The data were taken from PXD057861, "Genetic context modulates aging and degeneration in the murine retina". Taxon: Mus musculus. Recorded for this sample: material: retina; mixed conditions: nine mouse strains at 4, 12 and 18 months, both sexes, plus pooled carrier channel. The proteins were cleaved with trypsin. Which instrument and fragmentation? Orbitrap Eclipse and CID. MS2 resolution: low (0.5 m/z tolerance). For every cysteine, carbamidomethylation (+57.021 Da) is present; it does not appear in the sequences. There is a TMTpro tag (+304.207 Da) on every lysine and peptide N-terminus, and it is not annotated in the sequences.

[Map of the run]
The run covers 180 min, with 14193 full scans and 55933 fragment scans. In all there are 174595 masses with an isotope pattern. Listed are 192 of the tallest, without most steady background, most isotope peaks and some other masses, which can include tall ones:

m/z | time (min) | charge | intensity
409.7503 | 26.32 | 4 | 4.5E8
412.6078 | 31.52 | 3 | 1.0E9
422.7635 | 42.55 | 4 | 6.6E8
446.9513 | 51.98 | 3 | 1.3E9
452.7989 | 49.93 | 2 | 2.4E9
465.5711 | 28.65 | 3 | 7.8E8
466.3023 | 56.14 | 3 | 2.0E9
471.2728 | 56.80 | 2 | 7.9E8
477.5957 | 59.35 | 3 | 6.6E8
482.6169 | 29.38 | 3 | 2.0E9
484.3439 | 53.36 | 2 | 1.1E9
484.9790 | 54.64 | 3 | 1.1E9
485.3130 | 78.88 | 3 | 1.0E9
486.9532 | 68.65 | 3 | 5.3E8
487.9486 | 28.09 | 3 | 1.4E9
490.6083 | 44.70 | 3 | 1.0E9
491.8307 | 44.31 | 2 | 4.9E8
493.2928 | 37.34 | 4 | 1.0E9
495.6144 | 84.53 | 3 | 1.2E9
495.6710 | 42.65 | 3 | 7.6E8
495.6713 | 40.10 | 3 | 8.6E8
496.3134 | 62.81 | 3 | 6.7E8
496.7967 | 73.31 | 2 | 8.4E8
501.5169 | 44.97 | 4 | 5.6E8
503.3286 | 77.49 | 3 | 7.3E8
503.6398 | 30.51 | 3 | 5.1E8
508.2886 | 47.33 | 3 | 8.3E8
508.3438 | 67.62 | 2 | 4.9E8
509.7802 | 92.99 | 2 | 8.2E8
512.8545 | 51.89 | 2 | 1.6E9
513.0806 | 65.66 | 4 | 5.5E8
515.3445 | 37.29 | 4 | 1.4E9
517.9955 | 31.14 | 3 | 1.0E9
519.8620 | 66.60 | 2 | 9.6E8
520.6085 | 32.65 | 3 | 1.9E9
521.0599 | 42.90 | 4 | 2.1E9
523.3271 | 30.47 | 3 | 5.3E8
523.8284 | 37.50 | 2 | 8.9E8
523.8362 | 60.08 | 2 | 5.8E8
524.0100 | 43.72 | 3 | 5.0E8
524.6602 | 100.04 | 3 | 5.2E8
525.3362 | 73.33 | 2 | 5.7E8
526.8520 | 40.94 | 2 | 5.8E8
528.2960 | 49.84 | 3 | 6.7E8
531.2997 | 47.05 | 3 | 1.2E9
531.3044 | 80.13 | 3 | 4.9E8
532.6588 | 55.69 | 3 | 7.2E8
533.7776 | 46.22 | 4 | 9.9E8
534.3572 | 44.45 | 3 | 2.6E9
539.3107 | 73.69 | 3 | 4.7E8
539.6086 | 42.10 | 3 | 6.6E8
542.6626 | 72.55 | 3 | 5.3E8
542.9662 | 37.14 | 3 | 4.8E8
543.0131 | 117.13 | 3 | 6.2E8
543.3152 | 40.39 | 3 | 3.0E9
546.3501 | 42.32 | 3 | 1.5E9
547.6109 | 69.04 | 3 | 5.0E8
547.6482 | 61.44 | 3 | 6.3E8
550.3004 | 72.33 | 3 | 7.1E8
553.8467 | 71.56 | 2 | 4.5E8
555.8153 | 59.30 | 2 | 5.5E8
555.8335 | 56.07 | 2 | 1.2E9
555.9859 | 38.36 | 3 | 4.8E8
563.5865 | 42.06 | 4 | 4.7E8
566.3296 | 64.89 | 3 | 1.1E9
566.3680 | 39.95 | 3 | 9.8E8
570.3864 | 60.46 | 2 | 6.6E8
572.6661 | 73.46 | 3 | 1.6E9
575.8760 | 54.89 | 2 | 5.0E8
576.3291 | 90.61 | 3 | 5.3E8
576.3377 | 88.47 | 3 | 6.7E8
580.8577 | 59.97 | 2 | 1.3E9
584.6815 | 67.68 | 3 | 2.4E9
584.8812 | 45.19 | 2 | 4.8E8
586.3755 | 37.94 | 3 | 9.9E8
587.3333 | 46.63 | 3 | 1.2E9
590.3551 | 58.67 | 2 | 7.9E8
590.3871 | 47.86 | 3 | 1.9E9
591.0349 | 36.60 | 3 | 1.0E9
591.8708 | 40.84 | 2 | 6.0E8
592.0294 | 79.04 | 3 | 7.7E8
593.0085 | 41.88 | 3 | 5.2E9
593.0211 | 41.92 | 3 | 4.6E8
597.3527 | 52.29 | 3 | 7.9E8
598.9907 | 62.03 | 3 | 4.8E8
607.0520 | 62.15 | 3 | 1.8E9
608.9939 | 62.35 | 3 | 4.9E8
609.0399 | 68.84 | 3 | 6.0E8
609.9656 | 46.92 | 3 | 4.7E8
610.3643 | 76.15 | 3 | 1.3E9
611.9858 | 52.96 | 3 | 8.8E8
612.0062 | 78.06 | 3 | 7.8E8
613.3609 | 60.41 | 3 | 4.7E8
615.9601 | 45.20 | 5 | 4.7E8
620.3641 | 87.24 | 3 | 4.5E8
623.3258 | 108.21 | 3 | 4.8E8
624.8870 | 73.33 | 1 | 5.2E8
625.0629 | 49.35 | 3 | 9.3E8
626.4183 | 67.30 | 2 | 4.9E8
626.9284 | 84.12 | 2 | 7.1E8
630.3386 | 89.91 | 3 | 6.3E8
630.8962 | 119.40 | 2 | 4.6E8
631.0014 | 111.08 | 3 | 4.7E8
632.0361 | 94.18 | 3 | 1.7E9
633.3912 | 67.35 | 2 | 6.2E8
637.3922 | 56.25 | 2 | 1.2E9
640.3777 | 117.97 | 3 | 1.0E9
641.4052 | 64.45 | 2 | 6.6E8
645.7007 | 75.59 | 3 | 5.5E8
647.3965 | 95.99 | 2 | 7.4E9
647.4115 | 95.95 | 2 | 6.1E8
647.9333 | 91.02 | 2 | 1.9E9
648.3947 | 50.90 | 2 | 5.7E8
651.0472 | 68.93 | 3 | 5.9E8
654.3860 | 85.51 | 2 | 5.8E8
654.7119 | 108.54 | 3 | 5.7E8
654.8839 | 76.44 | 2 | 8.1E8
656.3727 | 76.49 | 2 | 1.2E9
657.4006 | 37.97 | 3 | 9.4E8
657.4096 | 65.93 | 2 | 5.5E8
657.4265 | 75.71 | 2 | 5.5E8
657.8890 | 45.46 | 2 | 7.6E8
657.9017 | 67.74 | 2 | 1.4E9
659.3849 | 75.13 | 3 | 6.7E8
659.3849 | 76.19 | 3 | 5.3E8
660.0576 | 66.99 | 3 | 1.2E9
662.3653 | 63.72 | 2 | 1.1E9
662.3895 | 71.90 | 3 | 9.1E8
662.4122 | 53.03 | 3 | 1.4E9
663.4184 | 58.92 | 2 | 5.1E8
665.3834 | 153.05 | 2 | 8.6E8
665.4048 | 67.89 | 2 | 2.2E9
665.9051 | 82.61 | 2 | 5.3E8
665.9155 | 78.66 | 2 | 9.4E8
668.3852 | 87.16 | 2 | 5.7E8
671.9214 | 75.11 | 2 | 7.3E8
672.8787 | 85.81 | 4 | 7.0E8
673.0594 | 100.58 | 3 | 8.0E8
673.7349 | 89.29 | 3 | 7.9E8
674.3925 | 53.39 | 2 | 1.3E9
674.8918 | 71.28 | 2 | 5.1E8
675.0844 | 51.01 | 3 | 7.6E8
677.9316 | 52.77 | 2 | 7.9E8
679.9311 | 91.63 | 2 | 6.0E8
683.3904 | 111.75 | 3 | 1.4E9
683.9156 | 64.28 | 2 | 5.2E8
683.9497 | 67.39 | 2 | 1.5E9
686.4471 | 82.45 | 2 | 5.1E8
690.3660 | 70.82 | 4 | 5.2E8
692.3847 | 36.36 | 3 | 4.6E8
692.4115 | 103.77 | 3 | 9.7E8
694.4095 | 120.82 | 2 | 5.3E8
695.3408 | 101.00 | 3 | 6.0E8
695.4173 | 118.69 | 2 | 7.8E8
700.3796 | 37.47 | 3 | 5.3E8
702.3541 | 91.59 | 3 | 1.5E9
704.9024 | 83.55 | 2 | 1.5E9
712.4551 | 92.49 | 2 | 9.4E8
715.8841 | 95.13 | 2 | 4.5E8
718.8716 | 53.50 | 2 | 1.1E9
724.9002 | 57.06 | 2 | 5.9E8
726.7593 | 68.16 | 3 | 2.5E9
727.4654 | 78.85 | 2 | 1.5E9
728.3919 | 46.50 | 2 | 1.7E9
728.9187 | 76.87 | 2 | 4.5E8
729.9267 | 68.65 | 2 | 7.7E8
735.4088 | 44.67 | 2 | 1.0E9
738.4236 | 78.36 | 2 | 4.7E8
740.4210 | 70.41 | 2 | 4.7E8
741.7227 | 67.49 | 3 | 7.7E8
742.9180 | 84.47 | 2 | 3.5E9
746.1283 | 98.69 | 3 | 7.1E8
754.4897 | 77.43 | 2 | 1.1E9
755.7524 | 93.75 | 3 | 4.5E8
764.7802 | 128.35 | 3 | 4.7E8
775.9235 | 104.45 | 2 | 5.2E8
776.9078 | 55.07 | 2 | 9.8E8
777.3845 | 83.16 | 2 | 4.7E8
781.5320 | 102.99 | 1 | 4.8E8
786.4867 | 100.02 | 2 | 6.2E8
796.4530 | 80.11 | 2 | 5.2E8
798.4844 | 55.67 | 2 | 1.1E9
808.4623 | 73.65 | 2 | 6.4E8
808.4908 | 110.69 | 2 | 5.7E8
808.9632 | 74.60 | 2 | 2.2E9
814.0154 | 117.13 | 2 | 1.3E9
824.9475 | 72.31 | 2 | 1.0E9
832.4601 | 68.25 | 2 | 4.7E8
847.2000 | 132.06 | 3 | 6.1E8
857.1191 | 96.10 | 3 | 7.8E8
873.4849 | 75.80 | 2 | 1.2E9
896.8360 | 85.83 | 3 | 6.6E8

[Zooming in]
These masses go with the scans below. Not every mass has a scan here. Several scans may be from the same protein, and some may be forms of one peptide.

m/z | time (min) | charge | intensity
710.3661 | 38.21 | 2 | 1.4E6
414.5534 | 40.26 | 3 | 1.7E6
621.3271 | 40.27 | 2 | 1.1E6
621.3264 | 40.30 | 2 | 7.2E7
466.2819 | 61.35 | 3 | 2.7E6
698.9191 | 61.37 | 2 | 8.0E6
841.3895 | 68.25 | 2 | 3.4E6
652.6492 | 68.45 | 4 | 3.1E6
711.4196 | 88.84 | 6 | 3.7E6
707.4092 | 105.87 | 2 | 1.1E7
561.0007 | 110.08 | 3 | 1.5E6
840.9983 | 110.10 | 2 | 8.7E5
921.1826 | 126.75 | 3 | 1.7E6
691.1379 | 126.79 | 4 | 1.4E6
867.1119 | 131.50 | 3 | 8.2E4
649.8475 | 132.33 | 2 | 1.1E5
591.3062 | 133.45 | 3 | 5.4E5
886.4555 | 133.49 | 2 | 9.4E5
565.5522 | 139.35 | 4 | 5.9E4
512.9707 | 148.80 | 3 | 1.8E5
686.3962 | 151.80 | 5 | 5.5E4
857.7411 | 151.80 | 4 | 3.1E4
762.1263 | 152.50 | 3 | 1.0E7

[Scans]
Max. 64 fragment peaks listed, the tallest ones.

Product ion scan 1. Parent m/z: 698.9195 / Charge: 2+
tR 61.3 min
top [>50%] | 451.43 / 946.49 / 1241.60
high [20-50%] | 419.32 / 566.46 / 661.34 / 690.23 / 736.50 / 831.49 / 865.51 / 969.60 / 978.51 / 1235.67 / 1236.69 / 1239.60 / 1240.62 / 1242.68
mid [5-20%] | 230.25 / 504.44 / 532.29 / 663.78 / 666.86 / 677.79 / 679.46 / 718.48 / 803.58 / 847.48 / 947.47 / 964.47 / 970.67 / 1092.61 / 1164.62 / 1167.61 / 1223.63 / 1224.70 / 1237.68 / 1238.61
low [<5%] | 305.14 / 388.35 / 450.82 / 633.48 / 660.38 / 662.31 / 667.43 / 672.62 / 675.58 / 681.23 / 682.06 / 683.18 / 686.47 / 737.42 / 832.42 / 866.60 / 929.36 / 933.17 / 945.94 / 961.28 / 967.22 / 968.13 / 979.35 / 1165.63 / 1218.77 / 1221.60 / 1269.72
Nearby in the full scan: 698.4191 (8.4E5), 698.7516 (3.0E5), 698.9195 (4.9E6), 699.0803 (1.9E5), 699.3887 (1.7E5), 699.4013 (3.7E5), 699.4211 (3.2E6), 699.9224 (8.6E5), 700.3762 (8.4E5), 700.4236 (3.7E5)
Interpretation: NIEGIDK
Match probability: 99%
Other contenders: none
Peak labels: 946.49 = b6, 451.43 = y1, 661.34 = b3, 690.23 = parent-H2O^2+, 736.50 = y4, 865.51 = y5, 978.51 = y6, 566.46 = y2, 419.32 = b1, 831.49 = b5, 532.29 = b2, 947.47 = b6 iso1, 847.48 = y5-H2O, 504.44 = a2, 679.46 = y3, 803.58 = a5, 737.42 = y4 iso1, 662.31 = b3 iso1, 633.48 = a3, 929.36 = b6-NH3, 979.35 = y6 iso1, 832.42 = b5 iso1, 866.60 = y5 iso1

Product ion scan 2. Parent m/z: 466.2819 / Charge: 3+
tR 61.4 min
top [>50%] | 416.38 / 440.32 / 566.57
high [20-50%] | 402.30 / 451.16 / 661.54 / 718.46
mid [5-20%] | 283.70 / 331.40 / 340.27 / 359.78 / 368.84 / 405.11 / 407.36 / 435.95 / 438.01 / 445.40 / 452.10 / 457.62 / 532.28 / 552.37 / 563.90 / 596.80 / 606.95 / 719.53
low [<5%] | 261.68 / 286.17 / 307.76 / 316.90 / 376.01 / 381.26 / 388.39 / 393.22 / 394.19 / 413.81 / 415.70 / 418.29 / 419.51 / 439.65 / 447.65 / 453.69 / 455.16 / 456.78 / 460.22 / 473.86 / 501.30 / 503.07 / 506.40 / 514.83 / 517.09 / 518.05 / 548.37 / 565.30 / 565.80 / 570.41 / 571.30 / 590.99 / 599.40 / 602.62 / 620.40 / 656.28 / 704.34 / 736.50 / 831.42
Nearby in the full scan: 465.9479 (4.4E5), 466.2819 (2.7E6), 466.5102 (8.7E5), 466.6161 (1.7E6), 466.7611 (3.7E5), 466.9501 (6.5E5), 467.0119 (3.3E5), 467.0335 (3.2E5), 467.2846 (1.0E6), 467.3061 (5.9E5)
Same neutral mass as scan 1, in a different charge state and at about the same time. The peaks in common include scan 1's b2, b5, y1, y2 and y4.
Interpretation: NIEGIDK
Match probability: 99%
Other contenders: none
Peak labels: 566.57 = y2, 416.38 = b5^2+, 718.46 = b4, 451.16 = y1, 661.54 = b3 or y3-H2O, 368.84 = y4^2+, 359.78 = b4^2+ or y4-H2O^2+, 452.10 = y1 iso1, 719.53 = b4 iso1, 532.28 = b2, 736.50 = y4, 831.42 = b5

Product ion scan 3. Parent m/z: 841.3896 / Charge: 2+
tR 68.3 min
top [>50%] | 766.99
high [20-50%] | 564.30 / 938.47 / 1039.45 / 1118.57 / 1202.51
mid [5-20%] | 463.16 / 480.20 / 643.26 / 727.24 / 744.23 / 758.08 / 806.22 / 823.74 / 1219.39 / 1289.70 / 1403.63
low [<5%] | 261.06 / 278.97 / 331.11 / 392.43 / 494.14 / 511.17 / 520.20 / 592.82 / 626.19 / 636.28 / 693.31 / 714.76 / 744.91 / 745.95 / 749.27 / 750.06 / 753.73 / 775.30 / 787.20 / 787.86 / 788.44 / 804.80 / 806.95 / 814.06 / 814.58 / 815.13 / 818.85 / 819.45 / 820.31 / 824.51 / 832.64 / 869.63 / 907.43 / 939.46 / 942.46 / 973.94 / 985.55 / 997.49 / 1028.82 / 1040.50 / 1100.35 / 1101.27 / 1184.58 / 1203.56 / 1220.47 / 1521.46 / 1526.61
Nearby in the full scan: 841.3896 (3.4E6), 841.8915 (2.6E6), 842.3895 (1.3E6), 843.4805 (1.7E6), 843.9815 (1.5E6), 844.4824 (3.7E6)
Interpretation: SATPNYTYSNEM
Match probability: 99%
Other contenders: none
Peak labels: 1202.51 = b8, 938.47 = b6, 1118.57 = y9, 564.30 = b3, 1039.45 = b7, 744.23 = y6, 1289.70 = b9, 1219.39 = y10, 643.26 = y5 or b4-H2O, 480.20 = y4, 1403.63 = b10, 727.24 = y6-NH3, 1101.27 = y9-NH3, 775.30 = b5, 1203.56 = b8 iso1, 907.43 = y7, 626.19 = y5-NH3, 1040.50 = b7 iso1, 939.46 = b6 iso1, 1220.47 = y10 iso1

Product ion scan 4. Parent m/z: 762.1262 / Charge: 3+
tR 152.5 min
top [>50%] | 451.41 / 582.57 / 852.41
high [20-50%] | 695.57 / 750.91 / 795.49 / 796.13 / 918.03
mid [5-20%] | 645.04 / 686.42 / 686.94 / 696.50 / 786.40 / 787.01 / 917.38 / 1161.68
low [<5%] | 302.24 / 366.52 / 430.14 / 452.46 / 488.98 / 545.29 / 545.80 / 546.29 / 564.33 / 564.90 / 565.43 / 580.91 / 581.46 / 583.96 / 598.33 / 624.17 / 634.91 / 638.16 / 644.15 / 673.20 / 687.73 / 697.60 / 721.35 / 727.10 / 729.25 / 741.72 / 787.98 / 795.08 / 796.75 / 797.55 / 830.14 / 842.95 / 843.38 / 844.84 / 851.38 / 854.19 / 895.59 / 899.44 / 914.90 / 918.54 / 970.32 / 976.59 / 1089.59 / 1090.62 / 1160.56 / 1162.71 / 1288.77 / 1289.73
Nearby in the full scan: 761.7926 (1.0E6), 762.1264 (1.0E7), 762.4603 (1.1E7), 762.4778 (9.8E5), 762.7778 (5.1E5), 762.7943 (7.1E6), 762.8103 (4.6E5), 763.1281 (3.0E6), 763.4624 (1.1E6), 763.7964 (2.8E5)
Interpretation: ILLANFLAQTEALMK
Match probability: 99%
Other contenders: none
Peak labels: 852.41 = b13^2+, 582.57 = y2, 451.41 = y1, 795.49 = b12^2+, 695.57 = y3 or b10^2+, 750.91 = b11-H2O^2+, 686.42 = b10-H2O^2+, 917.38 = b14^2+, 645.04 = b9^2+, 580.91 = b8^2+, 976.59 = b6, 1288.77 = b9, 452.46 = y1 iso1, 545.29 = b7^2+, 1289.73 = b9 iso1, 1089.59 = b7, 564.33 = y2-H2O, 895.59 = y5, 1090.62 = b7 iso1

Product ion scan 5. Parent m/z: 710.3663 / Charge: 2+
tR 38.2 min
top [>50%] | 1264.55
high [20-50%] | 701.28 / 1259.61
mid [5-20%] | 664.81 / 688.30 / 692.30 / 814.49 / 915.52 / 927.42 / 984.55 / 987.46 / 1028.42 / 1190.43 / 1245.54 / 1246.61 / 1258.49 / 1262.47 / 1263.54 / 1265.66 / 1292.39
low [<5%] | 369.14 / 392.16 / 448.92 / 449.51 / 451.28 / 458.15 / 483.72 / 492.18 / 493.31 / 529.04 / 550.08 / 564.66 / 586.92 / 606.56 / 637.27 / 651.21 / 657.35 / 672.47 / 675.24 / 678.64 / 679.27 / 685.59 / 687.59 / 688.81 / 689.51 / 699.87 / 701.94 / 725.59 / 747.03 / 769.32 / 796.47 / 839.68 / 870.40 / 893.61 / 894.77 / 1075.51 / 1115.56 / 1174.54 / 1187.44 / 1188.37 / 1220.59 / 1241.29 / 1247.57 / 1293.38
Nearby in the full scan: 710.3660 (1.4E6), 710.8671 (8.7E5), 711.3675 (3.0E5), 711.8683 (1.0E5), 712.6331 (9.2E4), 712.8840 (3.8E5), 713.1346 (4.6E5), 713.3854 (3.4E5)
Interpretation: STGTYTCVAR
Match probability: 99%
Other contenders: none
Peak labels: 701.28 = parent-H2O^2+, 1028.42 = y9, 1245.54 = b9, 814.49 = b5, 927.42 = y8, 1246.61 = b9 iso1, 915.52 = b6, 1075.51 = b7, 769.32 = y6, 1174.54 = b8, 651.21 = b4, 392.16 = b1, 493.31 = b2, 870.40 = y7, 796.47 = b5-H2O

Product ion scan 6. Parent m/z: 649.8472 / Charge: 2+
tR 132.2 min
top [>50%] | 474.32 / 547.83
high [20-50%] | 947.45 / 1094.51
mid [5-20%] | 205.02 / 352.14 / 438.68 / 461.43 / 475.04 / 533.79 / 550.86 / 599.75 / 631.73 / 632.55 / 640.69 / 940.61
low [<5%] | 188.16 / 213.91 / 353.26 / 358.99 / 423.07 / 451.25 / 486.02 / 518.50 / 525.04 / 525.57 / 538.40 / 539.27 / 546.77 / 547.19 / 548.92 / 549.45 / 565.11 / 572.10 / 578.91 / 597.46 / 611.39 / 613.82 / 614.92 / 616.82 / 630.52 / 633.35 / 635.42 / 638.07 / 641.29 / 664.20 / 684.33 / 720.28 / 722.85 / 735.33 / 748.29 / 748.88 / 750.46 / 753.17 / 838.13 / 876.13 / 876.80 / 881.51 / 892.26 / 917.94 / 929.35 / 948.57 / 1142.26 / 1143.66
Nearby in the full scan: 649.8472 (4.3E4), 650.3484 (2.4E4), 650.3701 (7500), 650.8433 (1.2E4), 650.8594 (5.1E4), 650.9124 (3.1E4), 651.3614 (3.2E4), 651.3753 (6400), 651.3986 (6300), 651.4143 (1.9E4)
Interpretation: GVWTQAFW
Match probability: 98%
Other contenders: none
Peak labels: 947.45 = b6, 1094.51 = b7, 352.14 = y2, 205.02 = y1, 640.69 = parent-H2O^2+, 461.43 = b2, 948.57 = b6 iso1, 353.26 = y2 iso1, 929.35 = b6-H2O, 423.07 = y3, 748.29 = b4

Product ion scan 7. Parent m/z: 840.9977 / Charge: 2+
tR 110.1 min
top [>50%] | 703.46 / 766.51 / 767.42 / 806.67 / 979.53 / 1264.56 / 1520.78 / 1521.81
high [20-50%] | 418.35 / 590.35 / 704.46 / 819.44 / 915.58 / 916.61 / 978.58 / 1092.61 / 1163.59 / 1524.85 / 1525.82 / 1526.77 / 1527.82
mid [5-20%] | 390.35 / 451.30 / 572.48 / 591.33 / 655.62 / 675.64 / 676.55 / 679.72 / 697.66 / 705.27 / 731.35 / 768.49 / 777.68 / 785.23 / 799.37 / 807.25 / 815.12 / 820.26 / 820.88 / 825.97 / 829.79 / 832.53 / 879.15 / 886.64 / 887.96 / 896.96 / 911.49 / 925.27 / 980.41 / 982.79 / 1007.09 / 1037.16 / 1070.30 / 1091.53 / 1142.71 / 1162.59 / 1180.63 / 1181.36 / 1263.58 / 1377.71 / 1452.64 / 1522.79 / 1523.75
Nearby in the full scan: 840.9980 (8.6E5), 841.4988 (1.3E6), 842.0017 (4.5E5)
Interpretation: LTALPDYTLTLR
Match probability: 90%
Other contenders: none
Peak labels: 703.46 = b4, 766.51 = y6, 978.58 = y8, 915.58 = b6, 418.35 = b1, 590.35 = b3, 1263.58 = y11, 591.33 = b3 iso1, 1091.53 = y9, 1162.59 = y10, 572.48 = b3-H2O, 390.35 = a1, 675.64 = a4

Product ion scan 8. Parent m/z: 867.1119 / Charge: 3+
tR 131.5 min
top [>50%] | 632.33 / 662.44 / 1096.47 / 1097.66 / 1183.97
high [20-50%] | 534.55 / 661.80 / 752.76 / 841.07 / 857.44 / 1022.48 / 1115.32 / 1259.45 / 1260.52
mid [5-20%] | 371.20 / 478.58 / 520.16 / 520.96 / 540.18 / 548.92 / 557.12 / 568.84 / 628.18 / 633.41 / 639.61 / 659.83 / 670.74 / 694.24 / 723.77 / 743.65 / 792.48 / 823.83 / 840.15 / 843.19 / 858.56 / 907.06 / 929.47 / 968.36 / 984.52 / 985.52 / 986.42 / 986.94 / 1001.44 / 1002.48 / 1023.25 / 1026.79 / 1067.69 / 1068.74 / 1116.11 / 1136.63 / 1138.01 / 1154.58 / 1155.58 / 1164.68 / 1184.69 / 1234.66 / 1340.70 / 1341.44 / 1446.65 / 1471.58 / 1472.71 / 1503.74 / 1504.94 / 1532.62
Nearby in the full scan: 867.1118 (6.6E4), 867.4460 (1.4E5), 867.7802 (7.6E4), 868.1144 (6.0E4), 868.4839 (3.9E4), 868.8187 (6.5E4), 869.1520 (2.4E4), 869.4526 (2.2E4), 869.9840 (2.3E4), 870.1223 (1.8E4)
Interpretation: VEVPQPLSWYPEELAWHTN
Match probability: 99%
Other contenders: none
Peak labels: 1096.47 = y9, 1183.97 = b17^2+, 632.33 = b3, 752.76 = b10^2+, 857.44 = b5, 534.55 = b7^2+ or b11^3+, 661.80 = b9-H2O^2+, 1259.45 = y10, 1022.48 = b15^2+, 1115.32 = b16^2+, 1260.52 = y10 iso1, 858.56 = b5 iso1, 670.74 = b9^2+, 548.92 = y9^2+, 984.52 = y16^2+, 1067.69 = b7, 633.41 = b3 iso1, 986.94 = b14^2+, 371.20 = y3, 723.77 = y11^2+, 1503.74 = b10, 1136.63 = b8-H2O, 557.12 = y4, 1154.58 = b8, 628.18 = y5, 1155.58 = b8 iso1, 823.83 = y13^2+, 1340.70 = b9, 1504.94 = b10 iso1, 1532.62 = y12

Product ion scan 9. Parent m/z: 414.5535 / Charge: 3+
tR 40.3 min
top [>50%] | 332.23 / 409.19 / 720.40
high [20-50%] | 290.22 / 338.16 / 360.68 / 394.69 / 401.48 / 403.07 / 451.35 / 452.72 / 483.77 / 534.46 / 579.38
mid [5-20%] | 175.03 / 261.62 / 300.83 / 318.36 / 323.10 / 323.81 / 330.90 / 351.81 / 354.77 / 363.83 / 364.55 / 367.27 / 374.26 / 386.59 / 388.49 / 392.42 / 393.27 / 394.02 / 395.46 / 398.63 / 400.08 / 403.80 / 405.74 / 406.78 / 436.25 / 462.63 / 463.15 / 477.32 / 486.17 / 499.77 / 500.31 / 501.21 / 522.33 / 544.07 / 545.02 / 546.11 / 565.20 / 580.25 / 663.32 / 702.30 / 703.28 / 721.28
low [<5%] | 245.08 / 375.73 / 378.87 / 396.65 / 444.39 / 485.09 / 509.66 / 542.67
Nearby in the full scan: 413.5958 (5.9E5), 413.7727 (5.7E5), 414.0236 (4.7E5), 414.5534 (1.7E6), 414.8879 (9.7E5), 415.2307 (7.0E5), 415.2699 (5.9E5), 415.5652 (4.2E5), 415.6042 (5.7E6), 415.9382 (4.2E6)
Interpretation: NDEGIAYR
Match probability: 99%
Other contenders: none
Peak labels: 409.19 = y3, 720.40 = b4, 332.23 = b3^2+, 579.38 = y5, 452.72 = b6^2+, 290.22 = y5^2+, 360.68 = b4^2+, 534.46 = b7^2+ or b2, 338.16 = y2, 663.32 = b3, 580.25 = y5 iso1, 175.03 = y1, 721.28 = b4 iso1, 261.62 = y4^2+, 354.77 = y6^2+, 522.33 = y4

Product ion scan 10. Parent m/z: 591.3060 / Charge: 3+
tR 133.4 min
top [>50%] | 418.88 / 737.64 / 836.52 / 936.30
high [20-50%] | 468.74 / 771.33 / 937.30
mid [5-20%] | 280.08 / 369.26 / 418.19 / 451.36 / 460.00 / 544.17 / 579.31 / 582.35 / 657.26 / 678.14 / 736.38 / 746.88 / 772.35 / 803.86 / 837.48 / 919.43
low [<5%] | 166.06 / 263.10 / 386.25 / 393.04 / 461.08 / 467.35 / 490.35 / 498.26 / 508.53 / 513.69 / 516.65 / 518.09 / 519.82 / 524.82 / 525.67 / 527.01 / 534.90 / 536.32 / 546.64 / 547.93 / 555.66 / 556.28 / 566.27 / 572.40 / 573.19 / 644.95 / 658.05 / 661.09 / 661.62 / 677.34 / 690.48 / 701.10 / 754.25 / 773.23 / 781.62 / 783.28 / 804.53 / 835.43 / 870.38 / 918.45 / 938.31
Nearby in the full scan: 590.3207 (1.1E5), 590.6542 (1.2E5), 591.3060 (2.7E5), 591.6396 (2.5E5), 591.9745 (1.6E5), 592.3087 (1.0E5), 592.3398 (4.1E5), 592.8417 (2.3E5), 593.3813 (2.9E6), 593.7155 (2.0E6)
Interpretation: ITAFVPNDGCLNF
Match probability: 99%
Other contenders: none
Peak labels: 936.30 = y8, 836.52 = b5, 418.88 = b5^2+, 937.30 = y8 iso1, 369.26 = b4^2+, 803.86 = b12^2+, 418.19 = b1, 837.48 = b5 iso1, 280.08 = y2, 746.88 = b11^2+, 467.35 = b6^2+, 263.10 = y2-NH3, 166.06 = y1

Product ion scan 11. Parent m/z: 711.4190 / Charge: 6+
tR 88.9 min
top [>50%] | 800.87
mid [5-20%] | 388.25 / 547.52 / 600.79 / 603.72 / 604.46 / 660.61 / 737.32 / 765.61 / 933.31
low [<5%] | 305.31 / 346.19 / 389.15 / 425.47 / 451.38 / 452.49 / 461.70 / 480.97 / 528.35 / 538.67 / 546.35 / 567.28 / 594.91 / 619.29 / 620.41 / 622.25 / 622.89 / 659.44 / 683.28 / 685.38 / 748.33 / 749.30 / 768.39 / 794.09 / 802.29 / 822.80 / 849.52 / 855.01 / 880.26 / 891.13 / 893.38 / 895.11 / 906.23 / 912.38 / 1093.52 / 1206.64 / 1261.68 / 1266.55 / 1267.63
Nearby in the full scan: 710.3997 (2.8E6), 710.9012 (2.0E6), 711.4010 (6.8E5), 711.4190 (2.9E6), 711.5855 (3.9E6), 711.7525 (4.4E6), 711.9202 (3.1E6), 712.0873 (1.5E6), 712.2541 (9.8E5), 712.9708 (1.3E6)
Interpretation: SQVETEDLILKPGVVHVIDIDRGEEKK
Match probability: 99%
Other contenders: none
Peak labels: 800.87 = y16^3+, 660.61 = b9^2+, 547.52 = b7^2+, 933.31 = b11^2+, 1093.52 = b7, 748.33 = b4

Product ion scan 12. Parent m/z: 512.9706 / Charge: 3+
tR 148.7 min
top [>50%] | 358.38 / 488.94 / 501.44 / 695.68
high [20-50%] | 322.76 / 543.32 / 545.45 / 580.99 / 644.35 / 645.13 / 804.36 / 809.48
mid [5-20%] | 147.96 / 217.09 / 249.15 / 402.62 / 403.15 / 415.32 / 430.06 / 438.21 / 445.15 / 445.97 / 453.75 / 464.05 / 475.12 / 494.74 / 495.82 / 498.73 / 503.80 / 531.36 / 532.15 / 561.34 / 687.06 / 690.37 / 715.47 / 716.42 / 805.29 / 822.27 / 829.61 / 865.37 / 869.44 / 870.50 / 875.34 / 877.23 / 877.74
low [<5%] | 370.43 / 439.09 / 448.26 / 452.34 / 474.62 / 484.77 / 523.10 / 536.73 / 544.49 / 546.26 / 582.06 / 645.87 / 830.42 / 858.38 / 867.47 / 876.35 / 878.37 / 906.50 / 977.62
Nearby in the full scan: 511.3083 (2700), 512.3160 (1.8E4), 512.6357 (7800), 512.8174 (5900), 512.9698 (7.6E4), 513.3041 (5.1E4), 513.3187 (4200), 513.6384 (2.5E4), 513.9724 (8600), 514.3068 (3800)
Compared with scan 4, this peptide measures about 747.47 Da lighter. The peaks in common include scan 4's b7^2+ and b8^2+. Shifted by that mass: that scan's y5 to 147.96 (y1 here).
Interpretation: ILLANFLAQTE
Match probability: 99%
Other contenders: none
Peak labels: 488.94 = b6^2+, 358.38 = b4^2+, 695.68 = b10^2+, 545.45 = b7^2+, 644.35 = b3, 580.99 = b8^2+, 322.76 = b3^2+, 804.36 = y7-H2O, 690.37 = y6-H2O, 249.15 = y2, 415.32 = b5^2+, 715.47 = b4, 829.61 = b5, 531.36 = b2, 805.29 = y7-H2O iso1, 822.27 = y7, 716.42 = b4 iso1, 561.34 = y5, 147.96 = y1, 830.42 = b5 iso1, 448.26 = y4

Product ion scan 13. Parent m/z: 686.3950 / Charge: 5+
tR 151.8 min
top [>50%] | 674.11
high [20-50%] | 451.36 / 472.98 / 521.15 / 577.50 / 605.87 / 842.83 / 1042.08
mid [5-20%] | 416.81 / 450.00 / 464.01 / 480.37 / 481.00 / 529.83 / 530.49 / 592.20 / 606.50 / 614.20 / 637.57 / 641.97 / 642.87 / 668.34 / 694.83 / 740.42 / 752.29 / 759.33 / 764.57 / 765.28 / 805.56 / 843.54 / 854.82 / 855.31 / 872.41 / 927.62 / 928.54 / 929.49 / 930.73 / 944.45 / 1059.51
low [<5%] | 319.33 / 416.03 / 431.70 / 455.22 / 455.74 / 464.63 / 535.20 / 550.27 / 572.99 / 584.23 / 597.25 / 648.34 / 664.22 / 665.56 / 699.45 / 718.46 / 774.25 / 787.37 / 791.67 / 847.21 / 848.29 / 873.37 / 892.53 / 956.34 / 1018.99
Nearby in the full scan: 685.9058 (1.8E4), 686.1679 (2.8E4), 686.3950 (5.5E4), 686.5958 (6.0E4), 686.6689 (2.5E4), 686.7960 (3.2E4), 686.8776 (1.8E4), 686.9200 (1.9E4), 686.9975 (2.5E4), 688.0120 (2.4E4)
Interpretation: VPLPSEILGPVDQYLGVPYAAPPIGEK
Match probability: 90%
Other contenders: none
Peak labels: 674.11 = y10^2+, 521.15 = b7^2+, 472.98 = y6^2+, 451.36 = y1, 577.50 = b8^2+, 1042.08 = b17^2+, 605.87 = b9^2+, 752.29 = y12^2+, 637.57 = y3

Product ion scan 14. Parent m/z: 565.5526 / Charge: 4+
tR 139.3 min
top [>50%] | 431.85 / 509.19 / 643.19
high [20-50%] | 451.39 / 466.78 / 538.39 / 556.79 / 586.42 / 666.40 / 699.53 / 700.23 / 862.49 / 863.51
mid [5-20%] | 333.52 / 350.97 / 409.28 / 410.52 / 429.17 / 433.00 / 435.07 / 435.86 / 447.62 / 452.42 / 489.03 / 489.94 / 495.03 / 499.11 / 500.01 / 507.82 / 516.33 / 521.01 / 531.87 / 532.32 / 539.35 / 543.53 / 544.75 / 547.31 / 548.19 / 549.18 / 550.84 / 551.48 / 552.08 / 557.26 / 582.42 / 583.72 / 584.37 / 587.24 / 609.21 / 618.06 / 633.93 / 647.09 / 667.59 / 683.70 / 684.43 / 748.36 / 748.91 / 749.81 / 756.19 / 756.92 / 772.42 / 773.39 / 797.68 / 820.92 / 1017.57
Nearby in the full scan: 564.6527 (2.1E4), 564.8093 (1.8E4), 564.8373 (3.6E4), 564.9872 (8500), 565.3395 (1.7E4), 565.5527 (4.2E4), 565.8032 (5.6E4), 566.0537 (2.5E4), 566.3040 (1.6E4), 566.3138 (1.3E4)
Interpretation: LAMQEFM[Oxidation]ILPVGAESFR
Match probability: 55%
Other contenders: LAM[Oxidation]QEFMILPVGAESFR (45%)
Localization is not certain.
Peak labels (first sequence): 643.19 = b8^2+, 431.85 = y8^2+, 862.49 = y8, 699.53 = b9^2+, 586.42 = b7^2+, 666.40 = y6, 863.51 = y8 iso1, 538.39 = y4, 409.28 = y3, 539.35 = y4 iso1, 797.68 = b11^2+, 633.93 = b8-H2O^2+, 609.21 = y5, 667.59 = y6 iso1

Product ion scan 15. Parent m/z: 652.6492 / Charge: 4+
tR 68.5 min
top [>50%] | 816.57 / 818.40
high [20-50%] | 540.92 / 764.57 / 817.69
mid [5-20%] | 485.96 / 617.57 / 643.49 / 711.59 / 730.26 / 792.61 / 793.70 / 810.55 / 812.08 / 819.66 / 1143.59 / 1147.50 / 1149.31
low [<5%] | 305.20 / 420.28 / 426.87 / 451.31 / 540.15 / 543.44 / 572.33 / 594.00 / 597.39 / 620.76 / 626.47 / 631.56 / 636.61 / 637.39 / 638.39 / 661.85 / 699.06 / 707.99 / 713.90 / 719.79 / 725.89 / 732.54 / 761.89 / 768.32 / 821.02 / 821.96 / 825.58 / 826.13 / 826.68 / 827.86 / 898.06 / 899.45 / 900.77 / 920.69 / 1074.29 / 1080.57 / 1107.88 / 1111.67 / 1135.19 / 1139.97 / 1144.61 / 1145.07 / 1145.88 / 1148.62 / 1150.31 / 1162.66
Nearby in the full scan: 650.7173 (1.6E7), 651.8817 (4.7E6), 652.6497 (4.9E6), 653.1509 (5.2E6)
Interpretation: DKLDLEVTDSKK
Match probability: 99%
Other contenders: none
Peak labels: 540.92 = b4^2+, 764.57 = y8^2+, 819.66 = b9^2+, 485.96 = y3^2+, 810.55 = b9-H2O^2+, 643.49 = y6^2+, 730.26 = y11^3+, 711.59 = b7^2+, 594.00 = y5^2+, 821.96 = y9^2+, 597.39 = b5^2+, 451.31 = y1, 661.85 = b6^2+, 420.28 = b1, 707.99 = y7^2+

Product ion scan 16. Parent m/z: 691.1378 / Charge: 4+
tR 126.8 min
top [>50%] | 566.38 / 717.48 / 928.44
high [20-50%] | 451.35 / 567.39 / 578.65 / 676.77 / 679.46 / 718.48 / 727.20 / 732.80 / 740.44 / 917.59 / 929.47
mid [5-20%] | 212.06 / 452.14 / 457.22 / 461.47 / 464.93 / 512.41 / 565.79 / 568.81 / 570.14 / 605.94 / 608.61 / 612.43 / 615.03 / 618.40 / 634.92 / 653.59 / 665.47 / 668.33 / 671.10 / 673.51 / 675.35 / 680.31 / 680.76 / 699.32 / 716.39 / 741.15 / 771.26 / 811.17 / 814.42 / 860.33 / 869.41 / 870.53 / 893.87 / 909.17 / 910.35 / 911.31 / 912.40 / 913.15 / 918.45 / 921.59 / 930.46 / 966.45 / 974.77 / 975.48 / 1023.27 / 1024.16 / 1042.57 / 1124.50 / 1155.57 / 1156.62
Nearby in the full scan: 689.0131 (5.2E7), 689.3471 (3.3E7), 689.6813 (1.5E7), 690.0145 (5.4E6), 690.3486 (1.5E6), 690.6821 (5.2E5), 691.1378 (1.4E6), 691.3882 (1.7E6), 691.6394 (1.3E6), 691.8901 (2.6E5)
Interpretation: VVDVPNPPFDLELTNQLDK
Match probability: 99%
Other contenders: none
Peak labels: 717.48 = b4, 566.38 = y2, 928.44 = b6, 718.48 = b4 iso1, 917.59 = y13^2+, 679.46 = y3, 451.35 = y1, 929.47 = b6 iso1, 740.44 = b11-H2O^2+, 567.39 = y2 iso1, 618.40 = b3, 921.59 = y5, 1023.27 = y15^2+, 869.41 = y12^2+, 568.81 = y7^2+, 814.42 = b12^2+ or b5, 464.93 = b6^2+, 461.47 = y5^2+, 680.31 = y3 iso1, 974.77 = y14^2+

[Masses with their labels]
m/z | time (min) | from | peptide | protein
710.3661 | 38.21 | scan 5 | STGTYTCVAR | Nrcam
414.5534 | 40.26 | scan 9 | NDEGIAYR | Prdx2
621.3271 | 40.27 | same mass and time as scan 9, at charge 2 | NDEGIAYR | Prdx2
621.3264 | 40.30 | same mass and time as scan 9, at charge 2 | NDEGIAYR | Prdx2
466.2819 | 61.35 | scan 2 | NIEGIDK | Ppp1r7
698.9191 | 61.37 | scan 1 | NIEGIDK | Ppp1r7
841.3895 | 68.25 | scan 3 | SATPNYTYSNEM | Scamp5
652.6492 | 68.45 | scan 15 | DKLDLEVTDSKK | Uso1
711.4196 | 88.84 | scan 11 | SQVETEDLILKPGVVHVIDIDRGEEKK | Aqp4
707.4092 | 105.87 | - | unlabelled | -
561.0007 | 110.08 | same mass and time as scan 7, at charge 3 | LTALPDYTLTLR | Nlgn3
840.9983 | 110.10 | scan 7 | LTALPDYTLTLR | Nlgn3
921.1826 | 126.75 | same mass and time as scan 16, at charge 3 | VVDVPNPPFDLELTNQLDK | a variant or close relative of Nrcam
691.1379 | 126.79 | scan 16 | VVDVPNPPFDLELTNQLDK | a variant or close relative of Nrcam
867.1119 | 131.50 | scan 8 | VEVPQPLSWYPEELAWHTN | Nsun2
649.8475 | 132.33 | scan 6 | GVWTQAFW | Aqp4
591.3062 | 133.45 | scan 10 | ITAFVPNDGCLNF | Rps23
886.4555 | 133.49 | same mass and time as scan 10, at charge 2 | ITAFVPNDGCLNF | Rps23
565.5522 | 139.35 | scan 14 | LAMQEFM[Oxidation]ILPVGAESFR (site uncertain) | Eno2
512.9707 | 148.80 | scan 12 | ILLANFLAQTE | Gpi
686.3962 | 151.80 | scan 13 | VPLPSEILGPVDQYLGVPYAAPPIGEK | Nlgn3
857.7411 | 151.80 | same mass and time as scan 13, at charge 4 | VPLPSEILGPVDQYLGVPYAAPPIGEK | Nlgn3
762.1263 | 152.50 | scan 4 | ILLANFLAQTEALMK | Gpi

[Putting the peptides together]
- Scans 4 and 12: 2 peptides of Glucose-6-phosphate isomerase (Gpi, P06745). These scans cover residues 424-438 of its 558 residues.
- Scans 5 and 16: 2 peptides of Neuronal cell adhesion molecule (Nrcam, Q810U4) or of its close relatives.
- Scans 6 and 11: 2 peptides of Aquaporin-4 (Aqp4, P55088). These scans cover residues 28-35 and 285-311 of its 323 residues.
- Scans 7 and 13: 2 peptides of Neuroligin-3 (Nlgn3, Q8BYM5). These scans cover residues 53-79 and 763-774 of its 825 residues.